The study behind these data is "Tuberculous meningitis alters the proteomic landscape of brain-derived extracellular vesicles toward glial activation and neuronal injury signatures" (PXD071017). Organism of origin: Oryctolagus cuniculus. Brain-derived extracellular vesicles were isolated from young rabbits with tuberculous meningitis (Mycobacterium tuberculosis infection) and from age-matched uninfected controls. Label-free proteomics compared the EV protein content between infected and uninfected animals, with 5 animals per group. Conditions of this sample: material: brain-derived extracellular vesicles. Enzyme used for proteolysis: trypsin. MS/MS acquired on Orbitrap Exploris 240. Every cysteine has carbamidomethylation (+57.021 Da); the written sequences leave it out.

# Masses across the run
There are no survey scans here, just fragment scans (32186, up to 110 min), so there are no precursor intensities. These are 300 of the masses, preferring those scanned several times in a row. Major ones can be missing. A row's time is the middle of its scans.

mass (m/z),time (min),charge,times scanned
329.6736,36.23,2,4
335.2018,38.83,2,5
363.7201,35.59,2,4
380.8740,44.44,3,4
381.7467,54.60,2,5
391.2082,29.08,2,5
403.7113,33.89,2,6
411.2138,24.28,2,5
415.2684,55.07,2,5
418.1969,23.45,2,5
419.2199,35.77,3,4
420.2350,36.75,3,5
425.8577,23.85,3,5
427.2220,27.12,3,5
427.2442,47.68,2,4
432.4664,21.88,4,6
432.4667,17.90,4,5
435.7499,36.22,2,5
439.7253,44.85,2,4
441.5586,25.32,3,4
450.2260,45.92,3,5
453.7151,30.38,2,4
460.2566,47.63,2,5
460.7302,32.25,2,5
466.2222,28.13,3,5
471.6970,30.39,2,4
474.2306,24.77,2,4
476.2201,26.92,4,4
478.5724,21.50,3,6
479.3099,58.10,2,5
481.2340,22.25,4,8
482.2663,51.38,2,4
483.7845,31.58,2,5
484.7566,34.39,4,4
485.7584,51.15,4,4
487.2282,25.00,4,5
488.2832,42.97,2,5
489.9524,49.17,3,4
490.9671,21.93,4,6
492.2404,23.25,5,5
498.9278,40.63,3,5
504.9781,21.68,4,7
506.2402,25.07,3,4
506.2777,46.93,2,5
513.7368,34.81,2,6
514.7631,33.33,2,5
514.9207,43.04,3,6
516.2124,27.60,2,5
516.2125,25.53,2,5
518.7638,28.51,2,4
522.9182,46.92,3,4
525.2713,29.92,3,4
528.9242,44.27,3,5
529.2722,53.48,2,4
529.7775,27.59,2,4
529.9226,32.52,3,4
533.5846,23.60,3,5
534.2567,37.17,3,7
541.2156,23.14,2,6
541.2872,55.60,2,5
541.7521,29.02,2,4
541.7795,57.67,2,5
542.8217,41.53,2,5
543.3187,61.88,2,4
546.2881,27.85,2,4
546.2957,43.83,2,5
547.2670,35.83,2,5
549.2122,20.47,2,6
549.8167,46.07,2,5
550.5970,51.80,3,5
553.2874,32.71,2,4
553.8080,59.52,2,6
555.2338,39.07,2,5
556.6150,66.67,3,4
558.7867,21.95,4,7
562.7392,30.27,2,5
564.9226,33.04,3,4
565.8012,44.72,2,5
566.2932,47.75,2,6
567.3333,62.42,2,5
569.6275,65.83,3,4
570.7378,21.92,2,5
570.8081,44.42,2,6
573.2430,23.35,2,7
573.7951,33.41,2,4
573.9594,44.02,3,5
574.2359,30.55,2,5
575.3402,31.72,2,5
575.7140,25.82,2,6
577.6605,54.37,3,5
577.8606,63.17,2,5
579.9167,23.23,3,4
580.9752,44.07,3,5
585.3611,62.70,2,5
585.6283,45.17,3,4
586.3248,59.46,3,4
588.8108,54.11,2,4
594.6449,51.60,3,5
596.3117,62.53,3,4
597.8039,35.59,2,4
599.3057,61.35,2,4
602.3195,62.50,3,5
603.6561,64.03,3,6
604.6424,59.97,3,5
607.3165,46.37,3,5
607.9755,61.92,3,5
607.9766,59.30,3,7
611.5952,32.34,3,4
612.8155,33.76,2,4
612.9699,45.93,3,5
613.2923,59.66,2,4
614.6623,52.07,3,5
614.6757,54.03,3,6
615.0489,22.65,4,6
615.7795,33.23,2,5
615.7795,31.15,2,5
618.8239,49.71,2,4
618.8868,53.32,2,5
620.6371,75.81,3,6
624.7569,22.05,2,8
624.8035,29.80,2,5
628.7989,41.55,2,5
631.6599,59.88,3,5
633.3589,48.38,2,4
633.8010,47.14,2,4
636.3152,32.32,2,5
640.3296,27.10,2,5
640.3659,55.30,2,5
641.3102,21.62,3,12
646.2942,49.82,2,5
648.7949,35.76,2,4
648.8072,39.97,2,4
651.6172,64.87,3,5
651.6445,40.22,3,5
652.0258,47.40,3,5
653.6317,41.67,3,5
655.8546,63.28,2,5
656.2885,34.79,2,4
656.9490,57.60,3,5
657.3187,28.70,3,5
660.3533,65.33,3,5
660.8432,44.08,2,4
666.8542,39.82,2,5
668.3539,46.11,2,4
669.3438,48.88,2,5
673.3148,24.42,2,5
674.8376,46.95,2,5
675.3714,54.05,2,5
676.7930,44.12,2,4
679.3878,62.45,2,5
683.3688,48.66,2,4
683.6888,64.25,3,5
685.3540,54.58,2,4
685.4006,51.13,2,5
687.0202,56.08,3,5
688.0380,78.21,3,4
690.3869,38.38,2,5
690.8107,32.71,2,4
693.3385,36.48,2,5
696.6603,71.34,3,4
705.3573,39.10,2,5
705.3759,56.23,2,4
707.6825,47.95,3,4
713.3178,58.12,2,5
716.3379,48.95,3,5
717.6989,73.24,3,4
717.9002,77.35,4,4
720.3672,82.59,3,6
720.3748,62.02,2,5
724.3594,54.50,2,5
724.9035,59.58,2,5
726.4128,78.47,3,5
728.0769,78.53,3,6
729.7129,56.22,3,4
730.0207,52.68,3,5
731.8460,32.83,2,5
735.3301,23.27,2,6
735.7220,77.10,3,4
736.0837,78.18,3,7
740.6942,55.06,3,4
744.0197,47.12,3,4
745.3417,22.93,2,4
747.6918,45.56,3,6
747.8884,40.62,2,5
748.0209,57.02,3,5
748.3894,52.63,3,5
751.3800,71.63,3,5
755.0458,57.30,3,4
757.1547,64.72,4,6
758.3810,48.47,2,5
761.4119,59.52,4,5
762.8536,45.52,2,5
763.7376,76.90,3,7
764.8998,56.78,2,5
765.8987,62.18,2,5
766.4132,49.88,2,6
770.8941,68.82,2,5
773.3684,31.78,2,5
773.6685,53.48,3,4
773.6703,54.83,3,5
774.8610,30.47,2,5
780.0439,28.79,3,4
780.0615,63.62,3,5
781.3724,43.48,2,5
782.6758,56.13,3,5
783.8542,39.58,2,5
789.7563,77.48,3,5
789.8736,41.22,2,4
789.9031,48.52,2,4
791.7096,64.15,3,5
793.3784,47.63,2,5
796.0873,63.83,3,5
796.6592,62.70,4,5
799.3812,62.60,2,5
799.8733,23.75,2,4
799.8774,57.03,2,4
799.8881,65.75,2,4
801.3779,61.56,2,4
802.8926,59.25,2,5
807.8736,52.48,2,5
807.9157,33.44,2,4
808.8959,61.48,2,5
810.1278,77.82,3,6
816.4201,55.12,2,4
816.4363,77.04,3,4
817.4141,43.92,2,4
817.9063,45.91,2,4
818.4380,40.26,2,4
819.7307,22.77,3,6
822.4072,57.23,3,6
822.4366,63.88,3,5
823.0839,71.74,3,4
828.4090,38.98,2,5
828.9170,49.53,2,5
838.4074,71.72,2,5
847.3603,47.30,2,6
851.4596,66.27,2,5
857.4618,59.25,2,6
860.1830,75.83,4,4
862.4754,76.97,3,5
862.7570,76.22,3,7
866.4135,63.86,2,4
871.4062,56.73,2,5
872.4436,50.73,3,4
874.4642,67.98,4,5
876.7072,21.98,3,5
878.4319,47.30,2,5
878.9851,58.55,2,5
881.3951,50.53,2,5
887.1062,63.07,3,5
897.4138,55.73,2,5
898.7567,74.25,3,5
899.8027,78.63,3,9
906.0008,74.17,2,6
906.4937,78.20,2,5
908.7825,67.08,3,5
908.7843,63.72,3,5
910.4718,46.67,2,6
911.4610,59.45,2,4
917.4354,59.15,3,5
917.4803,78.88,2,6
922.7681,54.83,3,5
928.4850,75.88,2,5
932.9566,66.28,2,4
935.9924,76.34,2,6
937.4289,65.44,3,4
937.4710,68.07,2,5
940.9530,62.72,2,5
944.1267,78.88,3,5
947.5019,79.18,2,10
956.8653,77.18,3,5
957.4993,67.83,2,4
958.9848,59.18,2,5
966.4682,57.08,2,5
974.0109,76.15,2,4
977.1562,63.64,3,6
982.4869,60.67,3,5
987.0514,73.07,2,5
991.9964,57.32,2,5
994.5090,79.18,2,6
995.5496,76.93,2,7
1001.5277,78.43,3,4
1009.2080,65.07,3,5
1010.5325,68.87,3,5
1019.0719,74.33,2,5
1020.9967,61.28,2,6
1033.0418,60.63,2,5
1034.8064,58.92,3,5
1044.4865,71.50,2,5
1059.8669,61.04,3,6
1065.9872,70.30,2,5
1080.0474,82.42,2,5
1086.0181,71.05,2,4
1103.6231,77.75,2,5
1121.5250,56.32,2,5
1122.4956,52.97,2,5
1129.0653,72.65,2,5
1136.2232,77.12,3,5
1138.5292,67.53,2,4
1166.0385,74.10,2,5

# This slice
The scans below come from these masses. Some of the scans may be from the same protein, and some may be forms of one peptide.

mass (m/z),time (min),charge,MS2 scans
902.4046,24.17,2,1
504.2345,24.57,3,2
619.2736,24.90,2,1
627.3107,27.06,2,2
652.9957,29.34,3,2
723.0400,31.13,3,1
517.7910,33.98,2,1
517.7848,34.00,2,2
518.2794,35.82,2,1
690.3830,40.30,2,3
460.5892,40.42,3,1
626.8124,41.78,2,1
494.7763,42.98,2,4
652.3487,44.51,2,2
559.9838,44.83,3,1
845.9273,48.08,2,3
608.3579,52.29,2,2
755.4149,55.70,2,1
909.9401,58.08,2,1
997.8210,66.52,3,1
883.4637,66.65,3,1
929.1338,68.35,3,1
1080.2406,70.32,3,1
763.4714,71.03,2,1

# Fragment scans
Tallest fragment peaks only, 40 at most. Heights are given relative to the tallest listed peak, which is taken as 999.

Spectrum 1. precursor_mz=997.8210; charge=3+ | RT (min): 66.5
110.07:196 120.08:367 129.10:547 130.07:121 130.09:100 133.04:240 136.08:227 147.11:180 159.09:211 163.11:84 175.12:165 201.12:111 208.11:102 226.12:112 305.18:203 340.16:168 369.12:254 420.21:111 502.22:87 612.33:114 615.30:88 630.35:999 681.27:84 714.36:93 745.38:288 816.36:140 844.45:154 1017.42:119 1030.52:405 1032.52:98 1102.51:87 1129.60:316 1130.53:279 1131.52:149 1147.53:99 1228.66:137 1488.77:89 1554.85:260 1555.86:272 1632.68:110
Interpretation: QPCPSQYSSIKEEDLVVWVDPLDGTK at M+1
Confidence: 90%
Annotation: 147.11 [y1], 305.18 [y3], 420.21 [y4], 630.35 [y6], 745.38 [y7], 844.45 [y8], 1030.52 [y9], 1129.60 [y10], 1228.66 [y11], 226.12 [b2], 129.10 [y1-H2O], 130.09 [y1-NH3], 612.33 [y6-H2O], 208.11 [b2-H2O], 369.12 [b3-NH3], 681.27 [b6-NH3], 1017.42 [b9-H2O], 1632.68 [b14-NH3], 816.36 [b14-H2O^2], 201.12 [int. SI], 502.22 [int. KEED], 133.04 [Imm-C(cam)], 136.08 [Imm-Y], 159.09 [Imm-W]

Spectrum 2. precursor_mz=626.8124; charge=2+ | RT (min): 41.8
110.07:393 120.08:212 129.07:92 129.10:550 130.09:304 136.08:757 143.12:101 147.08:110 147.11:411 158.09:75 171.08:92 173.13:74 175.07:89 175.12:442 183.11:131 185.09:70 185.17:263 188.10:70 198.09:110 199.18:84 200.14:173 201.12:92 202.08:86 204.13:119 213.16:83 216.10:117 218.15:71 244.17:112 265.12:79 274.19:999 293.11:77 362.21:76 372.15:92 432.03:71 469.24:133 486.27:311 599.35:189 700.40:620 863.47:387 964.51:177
Interpretation: SSNTYTLPDVR
Confidence: 99%
Annotation: 175.12 [y1], 274.19 [y2], 486.27 [y4], 599.35 [y5], 700.40 [y6], 863.47 [y7], 964.51 [y8], 175.07 [b2], 158.09 [y1-NH3], 469.24 [y4-NH3], 147.08 [a2], 188.10 [int. NT-CO], 198.09 [int. NT-H2O], 202.08 [int. SN], 216.10 [int. NT], 265.12 [int. TY], 136.08 [Imm-Y]

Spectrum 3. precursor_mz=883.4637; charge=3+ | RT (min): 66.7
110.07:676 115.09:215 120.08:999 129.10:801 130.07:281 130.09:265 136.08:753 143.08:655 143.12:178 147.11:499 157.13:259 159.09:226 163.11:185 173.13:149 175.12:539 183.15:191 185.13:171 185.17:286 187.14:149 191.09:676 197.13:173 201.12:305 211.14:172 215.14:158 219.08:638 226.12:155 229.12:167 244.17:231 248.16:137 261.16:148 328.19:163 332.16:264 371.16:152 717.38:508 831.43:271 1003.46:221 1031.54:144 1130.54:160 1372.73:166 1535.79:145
Interpretation: SMIASTAITVHYLDLSLNPSGEVTK at M+1
Confidence: 90%
Annotation: 147.11 [y1], 248.16 [y2], 717.38 [y7], 831.43 [y8], 1031.54 [y10], 1372.73 [y13], 1535.79 [y14], 219.08 [b2], 332.16 [b3], 129.10 [y1-H2O], 130.09 [y1-NH3], 191.09 [a2], 157.13 [int. IA-CO], 173.13 [int. TV-CO], 185.13 [int. IA], 187.14 [int. IT-CO], 197.13 [int. IT-H2O], 201.12 [int. TV], 215.14 [int. IT], 229.12 [int. LD], 110.07 [Imm-H], 136.08 [Imm-Y]

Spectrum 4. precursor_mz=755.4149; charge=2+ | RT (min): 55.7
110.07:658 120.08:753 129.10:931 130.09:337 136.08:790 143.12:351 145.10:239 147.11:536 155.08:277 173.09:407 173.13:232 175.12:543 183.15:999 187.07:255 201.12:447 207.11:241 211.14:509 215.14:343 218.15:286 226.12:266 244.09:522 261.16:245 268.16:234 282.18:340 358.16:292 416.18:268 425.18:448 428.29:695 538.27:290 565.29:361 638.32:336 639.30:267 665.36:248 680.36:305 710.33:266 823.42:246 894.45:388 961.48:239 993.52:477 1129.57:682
Interpretation: GIPLPADTVEELQK
Confidence: 90%
Annotation: 147.11 [y1], 961.48 [y8], 1129.57 [y10], 565.29 [y10^2], 268.16 [b3], 993.52 [b10], 129.10 [y1-H2O], 130.09 [y1-NH3], 143.12 [a2]

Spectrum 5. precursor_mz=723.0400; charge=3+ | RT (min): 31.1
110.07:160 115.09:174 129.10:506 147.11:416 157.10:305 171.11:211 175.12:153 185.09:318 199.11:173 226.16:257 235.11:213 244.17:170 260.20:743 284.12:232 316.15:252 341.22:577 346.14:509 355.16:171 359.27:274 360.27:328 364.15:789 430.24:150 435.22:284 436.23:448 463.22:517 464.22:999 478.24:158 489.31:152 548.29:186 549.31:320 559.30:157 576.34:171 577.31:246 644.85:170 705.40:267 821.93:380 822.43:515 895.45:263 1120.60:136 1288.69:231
Interpretation: AAPSPTPADAPAPKPGEAEAPPK
Confidence: 90%
Annotation: 147.11 [y1], 244.17 [y2], 341.22 [y3], 171.11 [y3^2], 895.45 [y9], 1120.60 [y11], 1288.69 [y13], 644.85 [y13^2], 821.93 [y17^2], 129.10 [y1-H2O], 226.16 [y2-H2O], 115.09 [a2], 284.12 [int. PAD], 355.16 [int. PADA], 822.43 [y17^2+i]

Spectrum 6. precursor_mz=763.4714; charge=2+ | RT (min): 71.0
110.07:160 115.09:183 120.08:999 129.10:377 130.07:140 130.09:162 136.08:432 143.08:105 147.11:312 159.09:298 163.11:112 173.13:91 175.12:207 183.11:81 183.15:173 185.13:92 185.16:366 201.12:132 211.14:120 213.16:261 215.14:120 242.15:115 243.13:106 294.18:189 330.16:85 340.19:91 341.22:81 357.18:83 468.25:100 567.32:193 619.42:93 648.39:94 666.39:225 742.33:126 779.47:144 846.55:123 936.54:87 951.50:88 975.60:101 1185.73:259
Interpretation: VLQPLEGAVVIIFK
Confidence: 99%
Annotation: 147.11 [y1], 294.18 [y2], 619.42 [y5], 846.55 [y8], 975.60 [y9], 1185.73 [y11], 213.16 [b2], 341.22 [b3], 129.10 [y1-H2O], 130.09 [y1-NH3], 648.39 [y12-H2O^2], 185.16 [a2], 183.15 [int. PL-CO], 211.14 [int. PL], 242.15 [int. LQ], 340.19 [int. PLE], 357.18 [int. EGAV], 468.25 [int. QPLE], 567.32 [int. PLEGAV], 120.08 [Imm-F]

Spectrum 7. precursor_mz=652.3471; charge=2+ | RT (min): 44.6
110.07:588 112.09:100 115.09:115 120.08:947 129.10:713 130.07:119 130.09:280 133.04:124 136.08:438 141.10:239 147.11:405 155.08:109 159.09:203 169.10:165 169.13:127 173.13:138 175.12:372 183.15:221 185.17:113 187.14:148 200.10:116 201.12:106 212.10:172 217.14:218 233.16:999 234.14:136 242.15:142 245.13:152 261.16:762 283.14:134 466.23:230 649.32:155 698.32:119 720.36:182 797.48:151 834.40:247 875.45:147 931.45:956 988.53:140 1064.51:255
Interpretation: APFLETEQLQK
Confidence: 90%
Annotation: 147.11 [y1], 875.45 [y7], 988.53 [y8], 169.10 [b2], 129.10 [y1-H2O], 130.09 [y1-NH3], 141.10 [a2], 120.08 [Imm-F]

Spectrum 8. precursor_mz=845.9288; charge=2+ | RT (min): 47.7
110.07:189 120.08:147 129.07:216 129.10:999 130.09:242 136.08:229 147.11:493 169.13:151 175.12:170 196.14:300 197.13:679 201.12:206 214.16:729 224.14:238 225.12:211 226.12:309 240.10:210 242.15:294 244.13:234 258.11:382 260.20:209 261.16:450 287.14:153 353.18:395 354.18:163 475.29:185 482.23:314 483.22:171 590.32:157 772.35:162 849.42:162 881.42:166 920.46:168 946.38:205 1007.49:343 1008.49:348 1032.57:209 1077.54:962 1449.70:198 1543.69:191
Interpretation: QIGDSLPVSCTISASR
Confidence: 90%
Annotation: 175.12 [y1], 881.42 [y8], 1077.54 [y10], 1449.70 [y14], 242.15 [b2], 224.14 [b2-H2O], 225.12 [b2-NH3], 483.22 [b5-H2O], 214.16 [a2]
Apparently also in the isolation window: QLQELEDKQNADISAMQDTINK/3 at m/z 844.75, with 147.11 [y1], 261.16 [y2], 475.29 [y4], 590.32 [y5], 849.42 [y7], 920.46 [y8], 1007.49 [y9]

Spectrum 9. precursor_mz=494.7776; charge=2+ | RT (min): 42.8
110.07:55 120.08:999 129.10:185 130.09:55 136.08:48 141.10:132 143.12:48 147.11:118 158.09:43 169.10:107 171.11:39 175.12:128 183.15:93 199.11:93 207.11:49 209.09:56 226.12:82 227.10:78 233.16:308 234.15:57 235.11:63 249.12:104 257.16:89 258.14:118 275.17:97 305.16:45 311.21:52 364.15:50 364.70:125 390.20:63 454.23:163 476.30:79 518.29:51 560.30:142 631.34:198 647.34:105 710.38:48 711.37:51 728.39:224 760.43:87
Interpretation: LFPAGLDQK
Confidence: 99%
Annotation: 147.11 [y1], 275.17 [y2], 390.20 [y3], 560.30 [y5], 631.34 [y6], 728.39 [y7], 364.70 [y7^2], 129.10 [y1-H2O], 130.09 [y1-NH3], 257.16 [y2-H2O], 258.14 [y2-NH3], 710.38 [y7-H2O], 711.37 [y7-NH3], 233.16 [a2], 141.10 [int. PA-CO], 143.12 [int. GL-CO], 169.10 [int. PA], 171.11 [int. GL], 226.12 [int. PAG], 454.23 [int. PAGLD], 120.08 [Imm-F]

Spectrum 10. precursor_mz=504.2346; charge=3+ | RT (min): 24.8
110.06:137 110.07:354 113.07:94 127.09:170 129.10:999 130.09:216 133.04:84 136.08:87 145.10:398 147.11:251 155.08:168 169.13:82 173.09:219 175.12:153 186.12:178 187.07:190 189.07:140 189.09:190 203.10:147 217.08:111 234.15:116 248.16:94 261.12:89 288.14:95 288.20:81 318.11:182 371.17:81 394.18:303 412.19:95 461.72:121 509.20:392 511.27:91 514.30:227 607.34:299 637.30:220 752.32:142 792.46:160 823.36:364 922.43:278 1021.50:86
Interpretation: ATEGMVVADKN[+0.9840]CSK
Confidence: 99%
Annotation: 147.11 [y1], 234.15 [y2], 394.18 [y3], 509.20 [y4], 637.30 [y5], 752.32 [y6], 823.36 [y7], 412.19 [y7^2], 922.43 [y8], 461.72 [y8^2], 1021.50 [y9], 173.09 [b2], 129.10 [y1-H2O], 130.09 [y1-NH3], 155.08 [b2-H2O], 145.10 [a2], 187.07 [int. EG], 189.07 [int. GM], 318.11 [int. EGM], 133.04 [Imm-C(cam)]

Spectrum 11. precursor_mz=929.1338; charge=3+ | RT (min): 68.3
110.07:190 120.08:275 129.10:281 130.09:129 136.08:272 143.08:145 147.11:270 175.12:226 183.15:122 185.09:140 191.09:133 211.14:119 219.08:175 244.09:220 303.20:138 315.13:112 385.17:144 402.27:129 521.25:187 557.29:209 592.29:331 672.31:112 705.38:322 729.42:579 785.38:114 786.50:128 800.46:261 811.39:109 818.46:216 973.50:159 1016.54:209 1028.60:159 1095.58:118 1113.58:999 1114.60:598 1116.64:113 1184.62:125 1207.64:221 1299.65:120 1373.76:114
Interpretation: GDGPYSLIAVINSAQDAPSEAPTEVGVK
Confidence: 90%
Annotation: 147.11 [y1], 303.20 [y3], 402.27 [y4], 729.42 [y7], 800.46 [y8], 1113.58 [y11], 557.29 [y11^2], 1184.62 [y12], 1299.65 [y13], 973.50 [b10], 129.10 [y1-H2O], 130.09 [y1-NH3], 1095.58 [y11-H2O], 672.31 [b7-H2O], 785.38 [b8-H2O], 185.09 [int. PS], 244.09 [int. QD], 315.13 [int. AQD], 385.17 [int. APSE], 136.08 [Imm-Y]

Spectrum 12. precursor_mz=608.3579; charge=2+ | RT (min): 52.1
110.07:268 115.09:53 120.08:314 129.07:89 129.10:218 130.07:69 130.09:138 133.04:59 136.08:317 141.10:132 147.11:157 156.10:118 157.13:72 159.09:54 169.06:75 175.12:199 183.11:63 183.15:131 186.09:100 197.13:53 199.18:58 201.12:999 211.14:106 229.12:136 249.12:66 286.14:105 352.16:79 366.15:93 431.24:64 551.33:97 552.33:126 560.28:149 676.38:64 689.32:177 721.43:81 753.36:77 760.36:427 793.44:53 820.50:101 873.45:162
Interpretation: GQPLVVQFTVK
Confidence: 90%
Annotation: 147.11 [y1], 721.43 [y6], 820.50 [y7], 186.09 [b2], 129.10 [y1-H2O], 130.09 [y1-NH3], 169.06 [b2-NH3], 120.08 [Imm-F]

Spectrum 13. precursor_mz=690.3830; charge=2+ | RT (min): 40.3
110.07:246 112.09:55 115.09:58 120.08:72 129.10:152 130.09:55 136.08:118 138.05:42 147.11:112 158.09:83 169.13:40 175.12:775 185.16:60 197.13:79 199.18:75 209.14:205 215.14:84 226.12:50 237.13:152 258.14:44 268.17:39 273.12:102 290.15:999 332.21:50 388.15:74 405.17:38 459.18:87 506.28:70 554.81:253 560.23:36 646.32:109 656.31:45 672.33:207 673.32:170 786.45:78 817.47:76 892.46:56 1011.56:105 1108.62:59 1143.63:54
Interpretation: HVIAEGDLGIVEK
Confidence: 90%
Annotation: 147.11 [y1], 1143.63 [y11], 237.13 [b2], 892.46 [b9], 129.10 [y1-H2O], 130.09 [y1-NH3], 258.14 [y2-H2O], 332.21 [b3-H2O], 209.14 [a2], 110.07 [Imm-H]

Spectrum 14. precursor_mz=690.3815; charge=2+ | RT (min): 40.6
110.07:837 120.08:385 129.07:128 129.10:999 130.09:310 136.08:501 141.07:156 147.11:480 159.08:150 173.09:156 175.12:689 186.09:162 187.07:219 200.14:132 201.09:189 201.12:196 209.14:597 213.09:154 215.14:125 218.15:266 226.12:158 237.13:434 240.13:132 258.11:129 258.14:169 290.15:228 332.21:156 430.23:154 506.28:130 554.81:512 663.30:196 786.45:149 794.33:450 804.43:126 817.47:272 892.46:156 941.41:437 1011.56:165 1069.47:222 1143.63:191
The same precursor as scan 13 and at about the same time. Shared peaks include scan 13's b2, b9, y1 and y11.
Interpretation: HVIAEGDLGIVEK
Confidence: 90%
Annotation: 147.11 [y1], 1143.63 [y11], 237.13 [b2], 892.46 [b9], 129.10 [y1-H2O], 130.09 [y1-NH3], 258.14 [y2-H2O], 332.21 [b3-H2O], 209.14 [a2], 258.11 [int. AEG], 110.07 [Imm-H]

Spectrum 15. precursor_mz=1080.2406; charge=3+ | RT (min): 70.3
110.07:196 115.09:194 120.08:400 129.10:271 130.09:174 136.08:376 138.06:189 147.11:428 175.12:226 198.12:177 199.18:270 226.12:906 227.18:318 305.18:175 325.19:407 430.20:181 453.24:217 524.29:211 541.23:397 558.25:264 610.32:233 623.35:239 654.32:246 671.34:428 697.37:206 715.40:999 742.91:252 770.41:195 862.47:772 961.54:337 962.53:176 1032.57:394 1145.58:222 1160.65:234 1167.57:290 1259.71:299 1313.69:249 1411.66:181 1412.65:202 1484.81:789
Interpretation: no reliable match

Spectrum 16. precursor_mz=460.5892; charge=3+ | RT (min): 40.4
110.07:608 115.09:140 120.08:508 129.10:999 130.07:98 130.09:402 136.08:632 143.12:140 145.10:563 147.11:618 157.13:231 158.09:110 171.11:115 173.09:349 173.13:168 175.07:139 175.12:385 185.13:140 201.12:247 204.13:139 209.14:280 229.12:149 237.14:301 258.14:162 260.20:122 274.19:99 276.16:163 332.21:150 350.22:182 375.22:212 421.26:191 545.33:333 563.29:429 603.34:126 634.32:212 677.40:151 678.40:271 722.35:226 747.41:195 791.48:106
Interpretation: HVIAEGDLGIVEK
Confidence: 99%
Annotation: 147.11 [y1], 276.16 [y2], 375.22 [y3], 545.33 [y5], 237.14 [b2], 350.22 [b3], 421.26 [b4], 722.35 [b7], 129.10 [y1-H2O], 130.09 [y1-NH3], 258.14 [y2-H2O], 130.07 [y2-NH3^2], 332.21 [b3-H2O], 209.14 [a2], 110.07 [Imm-H]

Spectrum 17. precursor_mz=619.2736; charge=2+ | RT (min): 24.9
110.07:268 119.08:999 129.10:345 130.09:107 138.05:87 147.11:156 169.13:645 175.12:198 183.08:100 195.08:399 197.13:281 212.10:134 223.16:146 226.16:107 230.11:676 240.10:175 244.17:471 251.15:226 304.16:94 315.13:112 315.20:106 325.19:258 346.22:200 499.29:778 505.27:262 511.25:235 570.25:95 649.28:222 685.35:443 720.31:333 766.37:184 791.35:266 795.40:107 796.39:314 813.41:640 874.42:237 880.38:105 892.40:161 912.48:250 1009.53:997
Interpretation: SGNVGYGEPSDR
Confidence: 60%
Annotation: 175.12 [y1], 880.38 [y8]

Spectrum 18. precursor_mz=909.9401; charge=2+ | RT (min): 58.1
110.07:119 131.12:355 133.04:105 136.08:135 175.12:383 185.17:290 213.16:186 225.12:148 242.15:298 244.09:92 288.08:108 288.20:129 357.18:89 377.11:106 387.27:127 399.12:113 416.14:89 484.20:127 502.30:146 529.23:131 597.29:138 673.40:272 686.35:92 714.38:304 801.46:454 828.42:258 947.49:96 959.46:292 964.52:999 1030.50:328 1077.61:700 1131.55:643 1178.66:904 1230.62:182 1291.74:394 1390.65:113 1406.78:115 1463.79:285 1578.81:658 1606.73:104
Interpretation: LVTDCVTAMNPDDVLR
Confidence: 99%
Annotation: 175.12 [y1], 288.20 [y2], 387.27 [y3], 502.30 [y4], 714.38 [y6], 828.42 [y7], 959.46 [y8], 1030.50 [y9], 1131.55 [y10], 1230.62 [y11], 1390.65 [y12], 1606.73 [y14], 213.16 [b2], 185.17 [a2], 377.11 [int. TDC], 133.04 [Imm-C(cam)]
Apparently also in the isolation window: LQDGDLTLYQSNAILR/2 at m/z 910.48, with 242.15 [b2], 357.18 [b3], 529.23 [b5], 673.40 [y6], 801.46 [y7], 964.52 [y8], 1077.61 [y9], 1178.66 [y10], 1291.74 [y11], 1406.78 [y12], 1463.79 [y13], 1578.81 [y14]

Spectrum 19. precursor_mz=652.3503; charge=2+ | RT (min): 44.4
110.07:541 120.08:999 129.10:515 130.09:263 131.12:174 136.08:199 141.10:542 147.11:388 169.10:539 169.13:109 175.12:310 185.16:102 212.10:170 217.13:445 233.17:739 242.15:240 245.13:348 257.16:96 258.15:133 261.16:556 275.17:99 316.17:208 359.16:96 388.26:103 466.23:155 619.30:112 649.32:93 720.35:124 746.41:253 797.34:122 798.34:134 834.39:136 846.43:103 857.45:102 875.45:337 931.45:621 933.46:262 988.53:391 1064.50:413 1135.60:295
The same precursor as scan 7 and at about the same time. The peaks in common include that scan's b2, y1, y7 and y8.
Interpretation: APFLETEQLQK
Confidence: 99%
Annotation: 147.11 [y1], 275.17 [y2], 388.26 [y3], 746.41 [y6], 875.45 [y7], 988.53 [y8], 1135.60 [y9], 169.10 [b2], 316.17 [b3], 129.10 [y1-H2O], 130.09 [y1-NH3], 257.16 [y2-H2O], 258.15 [y2-NH3], 857.45 [y7-H2O], 141.10 [a2], 217.13 [int. PF-CO], 233.17 [int. FL-CO], 245.13 [int. PF], 261.16 [int. FL], 359.16 [int. TEQ], 120.08 [Imm-F]
Apparently also in the isolation window: IQMSNLMNQAR/2 at m/z 653.32, with 175.12 [y1], 242.15 [b2], 619.30 [y5], 846.43 [y7], 933.46 [y8], 1064.50 [y9]

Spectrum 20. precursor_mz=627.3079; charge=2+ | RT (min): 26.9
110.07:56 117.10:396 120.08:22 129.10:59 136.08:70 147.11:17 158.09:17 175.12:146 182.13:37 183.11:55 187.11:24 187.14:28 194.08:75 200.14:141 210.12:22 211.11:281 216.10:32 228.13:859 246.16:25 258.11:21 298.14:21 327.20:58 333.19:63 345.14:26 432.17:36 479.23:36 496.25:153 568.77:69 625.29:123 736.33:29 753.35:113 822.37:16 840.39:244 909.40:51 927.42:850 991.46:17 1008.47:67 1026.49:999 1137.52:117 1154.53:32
Interpretation: VQVSSQEYSAR
Confidence: 99%
Annotation: 175.12 [y1], 246.16 [y2], 333.19 [y3], 496.25 [y4], 625.29 [y5], 753.35 [y6], 840.39 [y7], 927.42 [y8], 1026.49 [y9], 1154.53 [y10], 228.13 [b2], 327.20 [b3], 158.09 [y1-NH3], 479.23 [y4-NH3], 736.33 [y6-NH3], 822.37 [y7-H2O], 909.40 [y8-H2O], 1137.52 [y10-NH3], 568.77 [y10-H2O^2], 210.12 [b2-H2O], 211.11 [b2-NH3], 200.14 [a2], 187.11 [int. VS], 216.10 [int. SQ], 258.11 [int. QE], 345.14 [int. SQE], 432.17 [int. SSQE], 136.08 [Imm-Y]

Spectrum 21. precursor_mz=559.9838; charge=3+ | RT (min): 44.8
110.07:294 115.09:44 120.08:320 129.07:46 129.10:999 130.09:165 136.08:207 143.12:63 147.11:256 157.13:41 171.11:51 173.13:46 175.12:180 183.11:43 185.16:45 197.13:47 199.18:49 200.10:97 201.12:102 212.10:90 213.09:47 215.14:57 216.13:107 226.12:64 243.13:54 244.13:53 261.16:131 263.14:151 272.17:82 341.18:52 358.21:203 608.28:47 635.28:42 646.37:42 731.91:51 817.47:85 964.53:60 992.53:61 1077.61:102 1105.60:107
Interpretation: SKLDFLRPYTVPNK
Confidence: 90%
Annotation: 147.11 [y1], 261.16 [y2], 358.21 [y3], 731.91 [y12^2], 216.13 [b2], 129.10 [y1-H2O], 130.09 [y1-NH3], 244.13 [y2-NH3], 341.18 [y3-NH3], 120.08 [Imm-F], 136.08 [Imm-Y]

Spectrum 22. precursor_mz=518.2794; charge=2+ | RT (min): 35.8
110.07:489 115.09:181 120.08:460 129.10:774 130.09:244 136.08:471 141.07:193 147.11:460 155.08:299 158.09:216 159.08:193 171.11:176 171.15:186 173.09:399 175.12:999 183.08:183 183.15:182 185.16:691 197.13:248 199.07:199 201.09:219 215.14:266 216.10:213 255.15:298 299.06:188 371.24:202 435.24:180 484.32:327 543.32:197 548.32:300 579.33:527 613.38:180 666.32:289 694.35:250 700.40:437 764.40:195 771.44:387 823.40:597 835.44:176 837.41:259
Interpretation: IVEN[+0.9840]YQIR
Confidence: 99%
Annotation: 175.12 [y1], 579.33 [y4], 694.35 [y5], 823.40 [y6], 158.09 [y1-NH3], 185.16 [a2], 136.08 [Imm-Y]

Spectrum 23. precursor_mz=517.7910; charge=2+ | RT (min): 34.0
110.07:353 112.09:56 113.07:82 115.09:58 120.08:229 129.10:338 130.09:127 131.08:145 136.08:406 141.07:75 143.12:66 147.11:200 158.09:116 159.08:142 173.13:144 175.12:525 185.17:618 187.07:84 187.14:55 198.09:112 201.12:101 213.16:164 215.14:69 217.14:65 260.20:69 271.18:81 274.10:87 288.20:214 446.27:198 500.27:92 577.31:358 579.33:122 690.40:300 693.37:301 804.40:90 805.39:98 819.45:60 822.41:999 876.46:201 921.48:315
Against scan 22, this peptide measures about 0.98 Da lighter. Shared peaks include that scan's y1 and y4. Shifted by that mass: that scan's y5 to 693.37, y6 to 822.41.
Interpretation: IVENYQIR
Confidence: 90%
Annotation: 175.12 [y1], 288.20 [y2], 579.33 [y4], 693.37 [y5], 822.41 [y6], 921.48 [y7], 213.16 [b2], 158.09 [y1-NH3], 271.18 [y2-NH3], 804.40 [y6-H2O], 185.17 [a2], 112.09 [Imm-R-NH3], 136.08 [Imm-Y]
Apparently also in the isolation window: ASGELMTVAR/2 at m/z 517.77, with 159.08 [b2], 446.27 [y4], 577.31 [y5], 690.40 [y6], 876.46 [y8]

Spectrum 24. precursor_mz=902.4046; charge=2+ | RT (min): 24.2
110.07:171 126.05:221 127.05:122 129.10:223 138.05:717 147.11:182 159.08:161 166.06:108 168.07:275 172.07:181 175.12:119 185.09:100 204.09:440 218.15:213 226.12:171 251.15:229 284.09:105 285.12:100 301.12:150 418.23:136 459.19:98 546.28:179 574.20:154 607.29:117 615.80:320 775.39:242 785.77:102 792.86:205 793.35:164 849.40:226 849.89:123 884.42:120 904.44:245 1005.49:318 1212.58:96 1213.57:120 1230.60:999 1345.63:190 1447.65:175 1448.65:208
Interpretation: SAGNEDPQTETQQAEAK
Confidence: 99%
Annotation: 147.11 [y1], 218.15 [y2], 418.23 [y4], 546.28 [y5], 775.39 [y7], 904.44 [y8], 1005.49 [y9], 1230.60 [y11], 615.80 [y11^2], 1345.63 [y12], 159.08 [b2], 459.19 [b5], 574.20 [b6], 129.10 [y1-H2O], 1212.58 [y11-H2O], 1213.57 [y11-NH3], 607.29 [y11-NH3^2], 849.89 [y16-H2O^2], 172.07 [int. GN], 226.12 [int. PQ], 301.12 [int. GNE]

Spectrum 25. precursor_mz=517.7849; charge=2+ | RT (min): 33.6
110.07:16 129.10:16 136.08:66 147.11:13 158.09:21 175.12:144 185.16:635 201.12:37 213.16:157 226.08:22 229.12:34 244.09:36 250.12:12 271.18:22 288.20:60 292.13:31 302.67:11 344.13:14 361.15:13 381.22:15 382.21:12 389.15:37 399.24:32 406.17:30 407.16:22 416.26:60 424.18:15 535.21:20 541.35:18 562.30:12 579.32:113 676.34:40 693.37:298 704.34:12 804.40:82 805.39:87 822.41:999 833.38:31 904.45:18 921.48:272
The same precursor as scan 23 and at about the same time. Recurring here: scan 23's b2, y1, y2, y4, y5, y6 and y7.
Interpretation: IVENYQIR
Confidence: 99%
Annotation: 175.12 [y1], 288.20 [y2], 416.26 [y3], 579.32 [y4], 693.37 [y5], 822.41 [y6], 921.48 [y7], 213.16 [b2], 158.09 [y1-NH3], 271.18 [y2-NH3], 399.24 [y3-NH3], 562.30 [y4-NH3], 676.34 [y5-NH3], 804.40 [y6-H2O], 805.39 [y6-NH3], 904.45 [y7-NH3], 185.16 [a2], 201.12 [int. VE-CO], 226.08 [int. EN-H2O], 229.12 [int. VE], 244.09 [int. EN], 292.13 [int. YQ], 389.15 [int. ENY-H2O], 406.17 [int. NYQ], 407.16 [int. ENY], 535.21 [int. ENYQ], 136.08 [Imm-Y]

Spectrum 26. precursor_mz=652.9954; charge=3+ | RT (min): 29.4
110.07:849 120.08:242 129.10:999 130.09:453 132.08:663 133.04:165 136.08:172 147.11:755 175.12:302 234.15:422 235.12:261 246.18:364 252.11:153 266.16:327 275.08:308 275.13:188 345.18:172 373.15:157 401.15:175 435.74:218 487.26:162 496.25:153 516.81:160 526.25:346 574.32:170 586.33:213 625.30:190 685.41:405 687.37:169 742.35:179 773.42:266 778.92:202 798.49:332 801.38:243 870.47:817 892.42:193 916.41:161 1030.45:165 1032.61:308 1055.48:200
Interpretation: not identified

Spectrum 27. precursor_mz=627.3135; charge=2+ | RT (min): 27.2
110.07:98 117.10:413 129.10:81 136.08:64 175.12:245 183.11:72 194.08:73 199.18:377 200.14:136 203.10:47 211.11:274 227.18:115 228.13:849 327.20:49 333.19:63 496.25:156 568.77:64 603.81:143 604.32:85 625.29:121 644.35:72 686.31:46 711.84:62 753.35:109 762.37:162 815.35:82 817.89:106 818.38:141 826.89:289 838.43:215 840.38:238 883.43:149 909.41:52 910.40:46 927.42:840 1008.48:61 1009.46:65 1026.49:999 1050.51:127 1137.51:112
Same precursor as scan 20 and at about the same time. Recurring here: that scan's y1, y3, y4, y5, y6, y7, y8 and y9.
Interpretation: VQVSSQEYSAR
Confidence: 90%
Annotation: 175.12 [y1], 333.19 [y3], 496.25 [y4], 625.29 [y5], 753.35 [y6], 840.38 [y7], 927.42 [y8], 1026.49 [y9], 228.13 [b2], 327.20 [b3], 909.41 [y8-H2O], 910.40 [y8-NH3], 1009.46 [y9-NH3], 1137.51 [y10-NH3], 568.77 [y10-H2O^2], 211.11 [b2-NH3], 200.14 [a2], 136.08 [Imm-Y]

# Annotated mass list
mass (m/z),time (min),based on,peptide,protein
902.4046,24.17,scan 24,SAGNEDPQTETQQAEAK,BAG3
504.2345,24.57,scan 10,ATEGMVVADKN[+0.9840]CSK,PSMB7
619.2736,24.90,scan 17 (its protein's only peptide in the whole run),SGNVGYGEPSDR (uncertain),"HSDL2, if the peptide is right (rests on one peptide)"
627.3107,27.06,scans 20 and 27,VQVSSQEYSAR,CNTN1
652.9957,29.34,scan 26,not assigned,-
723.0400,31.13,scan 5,AAPSPTPADAPAPKPGEAEAPPK,BAG3
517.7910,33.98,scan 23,IVENYQIR,CNTN1
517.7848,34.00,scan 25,IVENYQIR,CNTN1
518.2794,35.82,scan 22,IVEN[+0.9840]YQIR,CNTN1
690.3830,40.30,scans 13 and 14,HVIAEGDLGIVEK,BPNT1
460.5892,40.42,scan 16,HVIAEGDLGIVEK,BPNT1
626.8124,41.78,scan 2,SSNTYTLPDVR,ALCAM
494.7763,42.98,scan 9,LFPAGLDQK,CALR
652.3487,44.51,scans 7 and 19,APFLETEQLQK,ALCAM
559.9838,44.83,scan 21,SKLDFLRPYTVPNK,PSMB7
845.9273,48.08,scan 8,QIGDSLPVSCTISASR,ALCAM
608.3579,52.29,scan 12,GQPLVVQFTVK,CALR
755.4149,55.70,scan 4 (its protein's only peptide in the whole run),GIPLPADTVEELQK,ADA (rests on one peptide)
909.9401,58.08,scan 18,LVTDCVTAMNPDDVLR,BPNT1
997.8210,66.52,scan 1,QPCPSQYSSIKEEDLVVWVDPLDGTK at M+1,BPNT1
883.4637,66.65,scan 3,SMIASTAITVHYLDLSLNPSGEVTK at M+1,ALCAM
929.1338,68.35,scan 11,GDGPYSLIAVINSAQDAPSEAPTEVGVK,CNTN1
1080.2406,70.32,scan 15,not assigned,-
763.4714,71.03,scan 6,VLQPLEGAVVIIFK,ALCAM

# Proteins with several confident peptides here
- Scans 1, 13, 14, 16 and 18: 3 peptides of 3'(2'),5'-bisphosphate nucleotidase 1 (BPNT1, A0A5F9C8J1). These scans cover residues 28-40, 98-123 and 217-232 of its 323 residues.
- Scans 2, 3, 6, 7, 8 and 19: 5 peptides of CD166 antigen (ALCAM, G1T112). These scans cover residues 143-153, 176-189, 294-304 and 320-360 of its 583 residues.
- Scans 5 and 24: 2 peptides of BAG cochaperone 3 (BAG3, G1T1S7). These scans cover residues 627-649 and 766-782 of its 805 residues.
- Scans 9 and 12: 2 peptides of Calreticulin (CALR, P15253). These scans cover residues 88-98 and 112-120 of its 418 residues.
- Scans 10 and 21: 2 peptides of Proteasome subunit beta (PSMB7, G1SWK8). These scans cover residues 63-76 and 218-231 of its 271 residues.
- Scans 11, 20, 22, 23, 25 and 27: 3 peptides of Contactin-1 (CNTN1, G1SX46). These scans cover residues 791-818, 836-843 and 857-867 of its 1018 residues.